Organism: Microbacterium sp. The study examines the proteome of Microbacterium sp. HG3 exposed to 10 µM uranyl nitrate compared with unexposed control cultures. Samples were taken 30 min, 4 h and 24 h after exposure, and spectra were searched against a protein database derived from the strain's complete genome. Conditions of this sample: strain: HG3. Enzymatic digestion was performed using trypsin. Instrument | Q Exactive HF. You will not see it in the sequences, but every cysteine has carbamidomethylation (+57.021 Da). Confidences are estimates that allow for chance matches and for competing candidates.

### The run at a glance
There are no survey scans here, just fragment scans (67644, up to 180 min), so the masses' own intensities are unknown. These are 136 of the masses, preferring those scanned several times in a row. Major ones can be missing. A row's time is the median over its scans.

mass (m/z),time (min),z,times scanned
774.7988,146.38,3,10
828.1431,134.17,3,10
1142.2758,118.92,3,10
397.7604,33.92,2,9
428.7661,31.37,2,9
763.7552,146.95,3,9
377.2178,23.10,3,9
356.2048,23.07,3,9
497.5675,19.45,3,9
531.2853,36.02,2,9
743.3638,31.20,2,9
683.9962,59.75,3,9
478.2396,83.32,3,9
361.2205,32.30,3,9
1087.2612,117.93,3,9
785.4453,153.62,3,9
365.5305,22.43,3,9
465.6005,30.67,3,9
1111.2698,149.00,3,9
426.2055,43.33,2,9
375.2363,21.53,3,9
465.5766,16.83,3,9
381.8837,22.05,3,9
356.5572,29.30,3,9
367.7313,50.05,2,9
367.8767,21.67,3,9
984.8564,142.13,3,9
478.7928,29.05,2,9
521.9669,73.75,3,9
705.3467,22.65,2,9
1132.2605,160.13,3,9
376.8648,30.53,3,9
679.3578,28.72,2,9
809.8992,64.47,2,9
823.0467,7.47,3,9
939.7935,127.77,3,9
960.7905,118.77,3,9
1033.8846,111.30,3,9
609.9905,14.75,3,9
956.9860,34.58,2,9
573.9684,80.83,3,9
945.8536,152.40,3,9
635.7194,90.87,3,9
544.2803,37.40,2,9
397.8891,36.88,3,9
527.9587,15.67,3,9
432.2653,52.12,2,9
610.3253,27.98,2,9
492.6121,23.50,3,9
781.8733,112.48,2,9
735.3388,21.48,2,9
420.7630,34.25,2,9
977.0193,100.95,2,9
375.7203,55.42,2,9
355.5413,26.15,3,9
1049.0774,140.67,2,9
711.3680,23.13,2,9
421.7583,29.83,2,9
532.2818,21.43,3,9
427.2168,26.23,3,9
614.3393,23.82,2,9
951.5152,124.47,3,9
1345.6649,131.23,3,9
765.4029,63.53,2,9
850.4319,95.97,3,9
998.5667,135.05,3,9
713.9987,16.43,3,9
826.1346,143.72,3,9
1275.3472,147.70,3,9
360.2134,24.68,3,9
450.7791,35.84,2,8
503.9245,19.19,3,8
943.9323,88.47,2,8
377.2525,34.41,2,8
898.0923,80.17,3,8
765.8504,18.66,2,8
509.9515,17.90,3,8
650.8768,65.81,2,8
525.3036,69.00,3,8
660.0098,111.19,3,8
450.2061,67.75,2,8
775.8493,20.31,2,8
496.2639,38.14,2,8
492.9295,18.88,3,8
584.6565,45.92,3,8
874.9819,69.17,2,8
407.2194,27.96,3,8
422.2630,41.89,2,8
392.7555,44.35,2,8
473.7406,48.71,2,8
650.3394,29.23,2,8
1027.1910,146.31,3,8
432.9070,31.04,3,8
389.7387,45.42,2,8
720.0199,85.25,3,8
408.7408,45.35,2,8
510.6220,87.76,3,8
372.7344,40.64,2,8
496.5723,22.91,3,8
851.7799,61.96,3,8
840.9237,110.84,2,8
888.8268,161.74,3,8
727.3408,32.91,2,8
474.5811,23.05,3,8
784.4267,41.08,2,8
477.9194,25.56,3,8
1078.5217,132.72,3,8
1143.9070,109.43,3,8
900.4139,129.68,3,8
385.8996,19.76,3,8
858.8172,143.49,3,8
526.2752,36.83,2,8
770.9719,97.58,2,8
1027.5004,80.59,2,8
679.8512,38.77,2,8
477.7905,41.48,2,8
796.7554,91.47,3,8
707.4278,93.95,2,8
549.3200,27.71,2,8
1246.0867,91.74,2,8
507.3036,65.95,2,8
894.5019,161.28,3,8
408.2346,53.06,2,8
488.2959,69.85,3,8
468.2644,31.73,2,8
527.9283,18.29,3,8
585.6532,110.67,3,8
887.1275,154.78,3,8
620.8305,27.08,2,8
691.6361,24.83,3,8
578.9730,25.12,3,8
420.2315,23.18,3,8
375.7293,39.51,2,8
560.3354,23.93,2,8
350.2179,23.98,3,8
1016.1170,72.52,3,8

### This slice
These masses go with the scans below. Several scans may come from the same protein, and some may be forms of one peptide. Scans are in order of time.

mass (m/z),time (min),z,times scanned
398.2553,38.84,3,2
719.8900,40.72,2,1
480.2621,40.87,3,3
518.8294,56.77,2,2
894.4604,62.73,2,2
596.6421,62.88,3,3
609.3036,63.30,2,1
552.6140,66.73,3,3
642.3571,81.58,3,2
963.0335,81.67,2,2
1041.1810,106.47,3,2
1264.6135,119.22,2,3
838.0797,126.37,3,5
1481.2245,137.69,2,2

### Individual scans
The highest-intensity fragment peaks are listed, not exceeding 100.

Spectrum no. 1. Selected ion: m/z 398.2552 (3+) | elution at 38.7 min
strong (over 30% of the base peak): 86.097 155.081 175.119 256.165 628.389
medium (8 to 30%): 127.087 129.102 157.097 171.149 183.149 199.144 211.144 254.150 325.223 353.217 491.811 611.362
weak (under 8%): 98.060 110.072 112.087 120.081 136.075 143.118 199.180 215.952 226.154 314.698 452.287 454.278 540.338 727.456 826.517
Matches:
1. IPGVVVPISRR [50%]
2. LPGVVVPISRR [50%]
The I/L forms fit the peaks equally well.
From: L-glutamate gamma-semialdehyde dehydrogenase (F6W70_01005, A0AAD3ZZ11, Microbacterium maritypicum)
Fragment matches (first sequence): immonium L/I (86.10); immonium R-NH3 (112.09); int PG-CO (127.09); int GV-CO (129.10); int PG (155.08); int GV (157.10); int VV-CO (171.15); y1 (175.12); a2 (183.15); int VV (199.14); b2 (211.14); int PGV (254.15); int GVV (256.17); y5++ (314.70); int PGVV (353.22); int PGVVV (452.29); int PISR (454.28); y9++ (491.81); y10++ (540.34); y5-NH3 (611.36); y5 (628.39); y6 (727.46)

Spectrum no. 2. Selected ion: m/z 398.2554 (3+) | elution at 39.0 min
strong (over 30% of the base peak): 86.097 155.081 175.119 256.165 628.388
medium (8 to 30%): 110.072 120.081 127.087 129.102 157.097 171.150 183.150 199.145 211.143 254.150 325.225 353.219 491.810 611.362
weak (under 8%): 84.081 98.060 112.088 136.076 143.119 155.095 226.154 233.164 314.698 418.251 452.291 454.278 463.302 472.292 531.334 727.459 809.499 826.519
Matches:
1. IPGVVVPISRR [50%]
2. LPGVVVPISRR [50%]
The I/L forms fit the peaks equally well.
From: L-glutamate gamma-semialdehyde dehydrogenase (F6W70_01005, A0AAD3ZZ11, Microbacterium maritypicum)
Fragment matches (first sequence): immonium L/I (86.10); immonium R-NH3 (112.09); int PG-CO (127.09); int GV-CO (129.10); int PG (155.08); int GV (157.10); int VV-CO (171.15); y1 (175.12); a2 (183.15); int VV (199.15); b2 (211.14); int PGV (254.15); int GVV (256.17); y5++ (314.70); int PGVV (353.22); y3 (418.25); int PISR (454.28); y8++ (463.30); y9++ (491.81); y4 (531.33); y5-NH3 (611.36); y5 (628.39); y6 (727.46); y7-NH3 (809.50); y7 (826.52)

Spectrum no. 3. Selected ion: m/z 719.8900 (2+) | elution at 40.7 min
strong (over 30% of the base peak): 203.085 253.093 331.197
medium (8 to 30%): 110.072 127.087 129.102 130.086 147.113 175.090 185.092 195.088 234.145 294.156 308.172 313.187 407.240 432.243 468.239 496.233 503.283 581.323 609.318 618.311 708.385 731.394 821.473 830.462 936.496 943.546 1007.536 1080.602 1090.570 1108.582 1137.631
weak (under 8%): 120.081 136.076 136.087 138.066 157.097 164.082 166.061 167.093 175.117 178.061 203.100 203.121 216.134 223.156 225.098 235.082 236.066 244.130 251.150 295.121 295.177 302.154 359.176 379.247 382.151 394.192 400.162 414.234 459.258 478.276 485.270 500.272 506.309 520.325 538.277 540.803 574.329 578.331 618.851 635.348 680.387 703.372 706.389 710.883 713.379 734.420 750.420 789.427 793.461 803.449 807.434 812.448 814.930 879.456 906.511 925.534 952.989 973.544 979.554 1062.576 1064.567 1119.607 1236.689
Matches:
1. AMVGHLVLDATPSK [99%]
From: L-glutamate gamma-semialdehyde dehydrogenase (F6W70_01005, A0AAD3ZZ11, Microbacterium maritypicum)
Fragment matches: immonium H (110.07); y1-H2O (129.10); y1-NH3 (130.09); y1 (147.11); int VG (157.10); int GH-CO (167.09); a2 (175.09); int PS (185.09); int GH (195.09); b2 (203.09); y2-H2O (216.13); int HL-CO (223.16); y2 (234.15); int HL (251.15); int VGH (294.16); b3 (302.15); int GHL (308.17); y3-H2O (313.19); y3 (331.20); b4 (359.18); int VGHL (407.24); y4-H2O (414.23); y4 (432.24); a5 (468.24); y5-H2O (485.27); b5 (496.23); y5 (503.28); y10++ (540.80); a6 (581.32); b6 (609.32); y6 (618.31); y12++ (618.85); a7 (680.39); b7 (708.39); p-H2O++ (710.88); y7-H2O (713.38); y7 (731.39); y8-H2O (812.45); b8 (821.47); y8 (830.46); y9-H2O (925.53); b9 (936.50); y9 (943.55); b10 (1007.54); y10 (1080.60); b11-H2O (1090.57); b11 (1108.58); y11-H2O (1119.61); y11 (1137.63); y12 (1236.69)

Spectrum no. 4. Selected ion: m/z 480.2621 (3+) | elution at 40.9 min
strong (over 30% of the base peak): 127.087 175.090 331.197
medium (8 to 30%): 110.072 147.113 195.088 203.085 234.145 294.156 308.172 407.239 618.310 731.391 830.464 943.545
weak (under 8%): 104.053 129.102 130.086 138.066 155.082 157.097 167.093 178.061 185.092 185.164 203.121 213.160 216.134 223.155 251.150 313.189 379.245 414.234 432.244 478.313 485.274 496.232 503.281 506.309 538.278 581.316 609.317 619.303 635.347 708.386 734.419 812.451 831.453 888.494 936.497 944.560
Same neutral mass as scan 3, at another charge and at about the same time. The peaks in common include that scan's y2, y3, y4, y5, y6, y7, y8 and y9.
Matches:
1. AMVGHLVLDATPSK [99%]
From: L-glutamate gamma-semialdehyde dehydrogenase (F6W70_01005, A0AAD3ZZ11, Microbacterium maritypicum)
Fragment matches: immonium M (104.05); immonium H (110.07); y1-H2O (129.10); y1-NH3 (130.09); y1 (147.11); y3-H2O++ (157.10); int GH-CO (167.09); a2 (175.09); int PS (185.09); int LV-CO (185.16); int GH (195.09); b2 (203.09); int LV (213.16); y2-H2O (216.13); int HL-CO (223.16); y2 (234.15); int HL (251.15); int VGH (294.16); int GHL (308.17); y3-H2O (313.19); y3 (331.20); int VGHL (407.24); y4-H2O (414.23); y4 (432.24); y5-H2O (485.27); b5 (496.23); y5 (503.28); b6 (609.32); y6 (618.31); b7 (708.39); y7 (731.39); y8-H2O (812.45); y8 (830.46); b9 (936.50); y9 (943.55)

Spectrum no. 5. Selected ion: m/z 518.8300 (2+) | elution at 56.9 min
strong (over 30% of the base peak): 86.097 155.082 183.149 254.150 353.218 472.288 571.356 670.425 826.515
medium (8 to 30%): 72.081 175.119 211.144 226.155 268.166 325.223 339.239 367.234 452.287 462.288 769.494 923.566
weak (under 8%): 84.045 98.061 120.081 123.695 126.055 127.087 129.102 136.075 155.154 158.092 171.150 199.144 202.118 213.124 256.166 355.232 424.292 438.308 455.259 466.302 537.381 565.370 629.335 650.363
Matches:
1. IPGVVVPISR [50%]
2. LPGVVVPISR [50%]
The I/L forms fit the peaks equally well.
From: L-glutamate gamma-semialdehyde dehydrogenase (F6W70_01005, A0AAD3ZZ11, Microbacterium maritypicum)
Fragment matches (first sequence): immonium V (72.08); immonium L/I (86.10); int PG-CO (127.09); int PG (155.08); y1-NH3 (158.09); int VV-CO (171.15); y1 (175.12); a2 (183.15); int VV (199.14); b2 (211.14); int PGV (254.15); int GVV (256.17); b3 (268.17); a4 (339.24); int PGVV (353.22); int GVVV (355.23); b4 (367.23); a5 (438.31); int PGVVV (452.29); y4-NH3 (455.26); y9++ (462.29); b5 (466.30); y4 (472.29); b6 (565.37); y5 (571.36); y6 (670.43); y7 (769.49); y8 (826.52); y9 (923.57)

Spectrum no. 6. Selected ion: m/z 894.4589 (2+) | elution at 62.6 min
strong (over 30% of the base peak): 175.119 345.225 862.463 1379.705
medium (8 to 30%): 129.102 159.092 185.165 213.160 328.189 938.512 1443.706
Matches:
1. VLDWAM(+15.99)TPERLDAVR [90%]
From: L-glutamate gamma-semialdehyde dehydrogenase (F6W70_01005, A0AAD3ZZ11, Microbacterium maritypicum)
Fragment matches: immonium W (159.09); y1 (175.12); a2 (185.17); b2 (213.16); b3 (328.19); y3 (345.23); p-CH4SO++ (862.46); y8-NH3 (938.51); b12-CH4SO (1379.71); b12 (1443.71)

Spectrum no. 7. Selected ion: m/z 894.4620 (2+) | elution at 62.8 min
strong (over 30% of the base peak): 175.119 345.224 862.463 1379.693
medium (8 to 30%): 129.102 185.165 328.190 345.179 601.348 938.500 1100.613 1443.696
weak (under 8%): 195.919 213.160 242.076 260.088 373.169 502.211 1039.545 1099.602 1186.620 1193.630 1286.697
Same precursor as scan 6 and at about the same time. Shared peaks include scan 6's b2, b3, b12, y1 and y3.
Matches:
1. VLDWAM(+15.99)TPERLDAVR [90%]
From: L-glutamate gamma-semialdehyde dehydrogenase (F6W70_01005, A0AAD3ZZ11, Microbacterium maritypicum)
Fragment matches: y1 (175.12); a2 (185.17); b2 (213.16); b3 (328.19); y3 (345.22); p-CH4SO++ (862.46); y8-NH3 (938.50); y9-NH3 (1039.55); b12-CH4SO (1379.69); b12 (1443.70)

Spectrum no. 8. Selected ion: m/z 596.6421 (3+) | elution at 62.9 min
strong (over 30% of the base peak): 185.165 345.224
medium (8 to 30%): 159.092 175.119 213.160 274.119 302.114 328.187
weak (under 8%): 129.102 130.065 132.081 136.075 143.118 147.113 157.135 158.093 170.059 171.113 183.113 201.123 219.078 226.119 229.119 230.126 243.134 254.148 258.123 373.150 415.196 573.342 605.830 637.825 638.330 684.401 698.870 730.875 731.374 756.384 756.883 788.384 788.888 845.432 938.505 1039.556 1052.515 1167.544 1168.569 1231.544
The same neutral mass as scan 6, at another charge and at about the same time. The peaks in common include that scan's b2, b3, y1 and y3.
Matches:
1. VLDWAM(+15.99)TPERLDAVR [90%]
From: L-glutamate gamma-semialdehyde dehydrogenase (F6W70_01005, A0AAD3ZZ11, Microbacterium maritypicum)
Fragment matches: int AV-CO (143.12); y1-NH3 (158.09); immonium W (159.09); int AV (171.11); y1 (175.12); a2 (185.17); int LD-CO (201.12); b2 (213.16); int AM(+15.99) (219.08); int LD (229.12); int WA (258.12); int DW-CO (274.12); int DW (302.11); b3 (328.19); y3 (345.22); int DWA (373.15); int LDW (415.20); y11-CH4SO++ (605.83); y11++ (637.83); y11++ isotope (638.33); y12-CH4SO++ (698.87); y12++ (730.88); y13-CH4SO++ (756.38); y13-CH4SO++ isotope (756.88); y13++ (788.38); y13++ isotope (788.89); y8-NH3 (938.51); y9-NH3 (1039.56)

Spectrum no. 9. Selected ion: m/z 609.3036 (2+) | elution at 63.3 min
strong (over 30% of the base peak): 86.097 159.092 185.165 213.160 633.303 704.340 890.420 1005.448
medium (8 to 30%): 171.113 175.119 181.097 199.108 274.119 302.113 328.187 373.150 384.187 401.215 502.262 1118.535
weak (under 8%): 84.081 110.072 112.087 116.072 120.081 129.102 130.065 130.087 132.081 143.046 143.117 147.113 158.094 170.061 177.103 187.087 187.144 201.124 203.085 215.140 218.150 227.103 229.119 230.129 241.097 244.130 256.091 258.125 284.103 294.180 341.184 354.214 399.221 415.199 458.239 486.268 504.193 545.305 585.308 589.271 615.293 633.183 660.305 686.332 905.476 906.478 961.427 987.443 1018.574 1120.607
Against scan 6, the neutral mass is about 570.31 Da lighter. The peaks in common include scan 6's b2, b3 and y1.
Matches:
1. VLDWAMTPER [99%]
From: L-glutamate gamma-semialdehyde dehydrogenase (F6W70_01005, A0AAD3ZZ11, Microbacterium maritypicum)
Fragment matches: immonium L/I (86.10); immonium R-NH3 (112.09); y1-NH3 (158.09); immonium W (159.09); int TP-CO (171.11); y1 (175.12); int TP-H2O (181.10); a2 (185.17); int TP (199.11); int LD-CO (201.12); int AM (203.09); b2 (213.16); int PE (227.10); int LD (229.12); int WA-CO (230.13); int WA (258.13); int DW-CO (274.12); int DW (302.11); b3 (328.19); int DWA (373.15); y3-NH3 (384.19); y3 (401.22); int LDW (415.20); y4 (502.26); int DWAM (504.19); b5 (585.31); y5-H2O (615.29); y5 (633.30); y6-H2O (686.33); y6 (704.34); y7 (890.42); y8-H2O (987.44); y8 (1005.45); y9 (1118.54)

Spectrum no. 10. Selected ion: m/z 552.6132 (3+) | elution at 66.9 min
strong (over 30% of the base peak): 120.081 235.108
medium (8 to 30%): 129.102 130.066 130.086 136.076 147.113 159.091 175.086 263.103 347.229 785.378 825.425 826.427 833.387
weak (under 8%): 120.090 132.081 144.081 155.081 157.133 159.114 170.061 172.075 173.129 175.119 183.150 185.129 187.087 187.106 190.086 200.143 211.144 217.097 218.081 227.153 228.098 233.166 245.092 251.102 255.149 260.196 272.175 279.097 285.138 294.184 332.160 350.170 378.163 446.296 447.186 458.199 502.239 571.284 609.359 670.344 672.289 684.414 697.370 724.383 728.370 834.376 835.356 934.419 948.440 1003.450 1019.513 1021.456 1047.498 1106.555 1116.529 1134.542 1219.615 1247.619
Matches:
1. DFLARDDVDYVSIK [99%]
From: L-glutamate gamma-semialdehyde dehydrogenase (F6W70_01005, A0AAD3ZZ11, Microbacterium maritypicum)
Fragment matches: immonium F (120.08); y1-H2O (129.10); y1-NH3 (130.09); immonium Y (136.08); y1 (147.11); int LA-CO (157.13); int VS-CO (159.11); int LA (185.13); int VS (187.11); a2 (235.11); b2-H2O (245.09); int DY-CO (251.10); y2 (260.20); b2 (263.10); int DY (279.10); int YVS-H2O (332.16); y3 (347.23); int YVS (350.17); int VDY (378.16); y4 (446.30); int ARDD (458.20); y5 (609.36); y12++ (697.37); y6 (724.38)

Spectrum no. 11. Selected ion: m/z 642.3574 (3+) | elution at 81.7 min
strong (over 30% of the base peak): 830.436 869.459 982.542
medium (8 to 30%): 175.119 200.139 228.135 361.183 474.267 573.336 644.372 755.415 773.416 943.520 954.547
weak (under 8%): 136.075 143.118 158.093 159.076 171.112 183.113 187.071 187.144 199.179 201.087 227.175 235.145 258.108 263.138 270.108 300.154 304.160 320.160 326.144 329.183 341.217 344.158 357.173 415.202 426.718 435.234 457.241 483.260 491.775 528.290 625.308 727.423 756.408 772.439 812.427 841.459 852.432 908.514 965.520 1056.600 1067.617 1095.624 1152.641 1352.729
Matches:
1. SGNRLNLNLLGEAVLGER [99%]
From: L-glutamate gamma-semialdehyde dehydrogenase (F6W70_01005, A0AAD3ZZ11, Microbacterium maritypicum)
Fragment matches: int LG-CO (143.12); y1-NH3 (158.09); int GE-CO (159.08); int LG (171.11); y1 (175.12); int GE (187.07); int LL-CO (199.18); int LN-CO (200.14); int EA (201.09); int LL (227.18); int LN (228.14); int GEA (258.11); int LGE (300.15); y2 (304.16); int LNL (341.22); y3-NH3 (344.16); y3 (361.18); b4 (415.20); b8-NH3++ (426.72); b8++ (435.23); y4-NH3 (457.24); y4 (474.27); b9-NH3++ (483.26); b9++ (491.78); b5 (528.29); y5 (573.34); b6-NH3 (625.31); y6 (644.37); a7 (727.42); b7 (755.42); y7 (773.42); y8-H2O (812.43); y8 (830.44); a8 (841.46); b8-NH3 (852.43); b8 (869.46); y9 (943.52); a9 (954.55); b9-NH3 (965.52); b9 (982.54); y10 (1056.60); b10 (1095.62); b11 (1152.64); b13 (1352.73)

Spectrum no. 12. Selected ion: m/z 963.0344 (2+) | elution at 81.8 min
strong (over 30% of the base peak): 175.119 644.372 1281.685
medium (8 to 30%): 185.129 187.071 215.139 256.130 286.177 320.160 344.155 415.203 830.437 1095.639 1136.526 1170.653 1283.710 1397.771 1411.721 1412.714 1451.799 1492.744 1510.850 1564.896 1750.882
The same neutral mass as scan 11, in a different charge state and at about the same time. Recurring here: that scan's b4, b10, y1, y6 and y8.
Matches:
1. SGNRLNLNLLGEAVLGER [99%]
From: L-glutamate gamma-semialdehyde dehydrogenase (F6W70_01005, A0AAD3ZZ11, Microbacterium maritypicum)
Fragment matches: y1 (175.12); int GE (187.07); y3-NH3 (344.16); b4 (415.20); y6 (644.37); y8 (830.44); b10 (1095.64); y11 (1170.65); b12 (1281.69); y12 (1283.71); y13 (1397.77); b14 (1451.80); y14 (1510.85); b15 (1564.90)

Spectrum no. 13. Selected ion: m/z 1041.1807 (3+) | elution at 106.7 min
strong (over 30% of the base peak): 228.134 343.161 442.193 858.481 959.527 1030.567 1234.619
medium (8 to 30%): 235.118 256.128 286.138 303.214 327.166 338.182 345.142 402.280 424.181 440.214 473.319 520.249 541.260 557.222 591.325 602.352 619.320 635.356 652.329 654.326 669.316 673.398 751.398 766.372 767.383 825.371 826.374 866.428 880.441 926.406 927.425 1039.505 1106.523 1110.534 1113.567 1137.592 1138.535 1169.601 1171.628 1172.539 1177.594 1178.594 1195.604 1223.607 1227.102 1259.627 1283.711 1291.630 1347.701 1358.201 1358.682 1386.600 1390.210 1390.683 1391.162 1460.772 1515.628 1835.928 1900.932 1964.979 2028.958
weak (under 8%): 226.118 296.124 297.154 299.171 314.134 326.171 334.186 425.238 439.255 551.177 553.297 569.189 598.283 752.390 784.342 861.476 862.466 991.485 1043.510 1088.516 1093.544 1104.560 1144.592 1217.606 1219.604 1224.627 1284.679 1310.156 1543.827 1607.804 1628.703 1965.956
Matches:
1. GVADPTGADPLVEYEM(+15.99)LLGM(+15.99)ATGQAEAVRK [99%]
From: L-glutamate gamma-semialdehyde dehydrogenase (F6W70_01005, A0AAD3ZZ11, Microbacterium maritypicum)
Fragment matches: b3 (228.13); int PTG (256.13); int VAD (286.14); int DPT-H2O (296.12); y2 (303.21); int DPT (314.13); int DPL (326.17); int PTGA (327.17); b4 (343.16); int TGAD (345.14); y3 (402.28); int DPLV (425.24); int PLVE (439.26); b5 (440.21); int PTGAD (442.19); y4 (473.32); b6 (541.26); int EYEM(+15.99) (569.19); b7 (598.28); y5 (602.35); b8 (669.32); y6 (673.40); b9 (784.34); y8 (858.48); y9 (959.53); y10 (1030.57); b12 (1093.54); y21-CH4SO++ (1137.59); y21++ (1169.60); y11 (1177.59); y11 isotope (1178.59); y12-NH3 (1217.61); y22++ (1227.10); y12 (1234.62); y13-CH4SO (1283.71); y13 (1347.70); y14 (1460.77); y15-CH4SO (1543.83); y15 (1607.80); y17-CH4SO (1835.93); y18-CH4SO (1964.98); y18 (2028.96)

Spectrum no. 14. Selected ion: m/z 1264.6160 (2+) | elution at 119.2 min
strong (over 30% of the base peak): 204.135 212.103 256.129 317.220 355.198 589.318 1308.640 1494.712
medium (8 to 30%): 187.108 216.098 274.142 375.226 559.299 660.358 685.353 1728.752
Matches:
1. VSSVVSQLSM(+15.99)WSFDEAVADVVEK [90%]
From: L-glutamate gamma-semialdehyde dehydrogenase (F6W70_01005, A0AAD3ZZ11, Microbacterium maritypicum)
Fragment matches: b2 (187.11); int SQ (216.10); b3-H2O (256.13); b3 (274.14); b4-H2O (355.20); y3 (375.23); b6 (559.30); y5 (589.32); y6 (660.36); y12 (1308.64); y13 (1494.71); y15 (1728.75)

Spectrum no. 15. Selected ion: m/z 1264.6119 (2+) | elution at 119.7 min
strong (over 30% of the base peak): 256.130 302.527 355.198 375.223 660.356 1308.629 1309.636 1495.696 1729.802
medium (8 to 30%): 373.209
Same precursor as scan 14 and at about the same time. The peaks in common include scan 14's y3, y6 and y12.
Matches:
1. VSSVVSQLSM(+15.99)WSFDEAVADVVEK [60%]
From: L-glutamate gamma-semialdehyde dehydrogenase (F6W70_01005, A0AAD3ZZ11, Microbacterium maritypicum), if the peptide is right
Fragment matches: b3-H2O (256.13); b4-H2O (355.20); b4 (373.21); y3 (375.22); y6 (660.36); y12 (1308.63); y12 isotope (1309.64)

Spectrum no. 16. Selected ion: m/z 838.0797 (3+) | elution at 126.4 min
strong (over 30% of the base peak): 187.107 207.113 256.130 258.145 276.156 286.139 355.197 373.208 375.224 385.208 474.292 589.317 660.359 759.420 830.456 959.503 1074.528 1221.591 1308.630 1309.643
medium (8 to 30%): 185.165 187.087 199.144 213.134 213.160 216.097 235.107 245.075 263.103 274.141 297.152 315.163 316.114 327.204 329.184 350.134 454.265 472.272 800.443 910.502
Relative to scan 14, this peptide measures about 16.00 Da lighter. Shared peaks include scan 14's b2, b3, y3, y5, y6 and y12.
Matches:
1. VSSVVSQLSMWSFDEAVADVVEK [99%]
From: L-glutamate gamma-semialdehyde dehydrogenase (F6W70_01005, A0AAD3ZZ11, Microbacterium maritypicum)
Fragment matches: b2 (187.11); int VV (199.14); int SF-CO (207.11); int SQ (216.10); int SF (235.11); int DE (245.08); b3-H2O (256.13); y2-H2O (258.15); int FD (263.10); b3 (274.14); y2 (276.16); int VAD (286.14); int VSQ (315.16); int DEA (316.11); int SFD (350.13); b4-H2O (355.20); b4 (373.21); y3 (375.22); int VADV (385.21); b5-H2O (454.27); b5 (472.27); y4 (474.29); y5 (589.32); y6 (660.36); y7 (759.42); b8 (800.44); y8 (830.46); y9 (959.50); y10 (1074.53); y11 (1221.59); y12 (1308.63); y12 isotope (1309.64)

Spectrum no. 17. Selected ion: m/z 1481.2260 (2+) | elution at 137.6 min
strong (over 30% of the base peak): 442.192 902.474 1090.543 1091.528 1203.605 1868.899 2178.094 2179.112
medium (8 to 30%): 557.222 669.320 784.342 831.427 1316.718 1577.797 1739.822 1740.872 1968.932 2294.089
Against scan 13, the neutral mass is about 160.08 Da lighter. Shared peaks include scan 13's b8 and b9. Shifted by that mass: scan 13's y18 to 1868.90 (y17 here).
Matches:
1. GVADPTGADPLVEYEMLLGMATGQAEAVR [90%]
From: L-glutamate gamma-semialdehyde dehydrogenase (F6W70_01005, A0AAD3ZZ11, Microbacterium maritypicum)
Fragment matches: int PTGAD (442.19); b8 (669.32); b9 (784.34); y8 (831.43); y9 (902.47); y11 (1090.54); y12 (1203.61); y13 (1316.72); y16 (1739.82); y17 (1868.90); y20 (2178.09); y20 isotope (2179.11)

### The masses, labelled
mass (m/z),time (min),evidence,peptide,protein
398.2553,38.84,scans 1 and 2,IPGVVVPISRR (I or L uncertain),L-glutamate gamma-semialdehyde dehydrogenase (A0AAD3ZZ11)
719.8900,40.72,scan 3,AMVGHLVLDATPSK,L-glutamate gamma-semialdehyde dehydrogenase (A0AAD3ZZ11)
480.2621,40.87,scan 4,AMVGHLVLDATPSK,L-glutamate gamma-semialdehyde dehydrogenase (A0AAD3ZZ11)
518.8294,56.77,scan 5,IPGVVVPISR (I or L uncertain),L-glutamate gamma-semialdehyde dehydrogenase (A0AAD3ZZ11)
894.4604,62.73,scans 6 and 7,VLDWAM(+15.99)TPERLDAVR,L-glutamate gamma-semialdehyde dehydrogenase (A0AAD3ZZ11)
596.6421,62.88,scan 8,VLDWAM(+15.99)TPERLDAVR,L-glutamate gamma-semialdehyde dehydrogenase (A0AAD3ZZ11)
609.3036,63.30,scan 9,VLDWAMTPER,L-glutamate gamma-semialdehyde dehydrogenase (A0AAD3ZZ11)
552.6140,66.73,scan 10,DFLARDDVDYVSIK,L-glutamate gamma-semialdehyde dehydrogenase (A0AAD3ZZ11)
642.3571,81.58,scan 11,SGNRLNLNLLGEAVLGER,L-glutamate gamma-semialdehyde dehydrogenase (A0AAD3ZZ11)
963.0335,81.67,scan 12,SGNRLNLNLLGEAVLGER,L-glutamate gamma-semialdehyde dehydrogenase (A0AAD3ZZ11)
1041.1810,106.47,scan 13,GVADPTGADPLVEYEM(+15.99)LLGM(+15.99)ATGQAEAVRK,L-glutamate gamma-semialdehyde dehydrogenase (A0AAD3ZZ11)
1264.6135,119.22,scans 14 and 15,VSSVVSQLSM(+15.99)WSFDEAVADVVEK,L-glutamate gamma-semialdehyde dehydrogenase (A0AAD3ZZ11)
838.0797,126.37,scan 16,VSSVVSQLSMWSFDEAVADVVEK,L-glutamate gamma-semialdehyde dehydrogenase (A0AAD3ZZ11)
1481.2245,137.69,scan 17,GVADPTGADPLVEYEMLLGMATGQAEAVR,L-glutamate gamma-semialdehyde dehydrogenase (A0AAD3ZZ11)

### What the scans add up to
- Scans 1, 2, 3, 4, 5, 6, 7, 8, 9, 10, 11, 12, 13, 14, 16 and 17: 10 peptides of L-glutamate gamma-semialdehyde dehydrogenase (F6W70_01005, A0AAD3ZZ11, Microbacterium maritypicum). These scans cover residues 100-110, 114-127, 138-155, 166-202, 326-340 and 362-391 of its 1156 residues. Scan 15 may belong here too.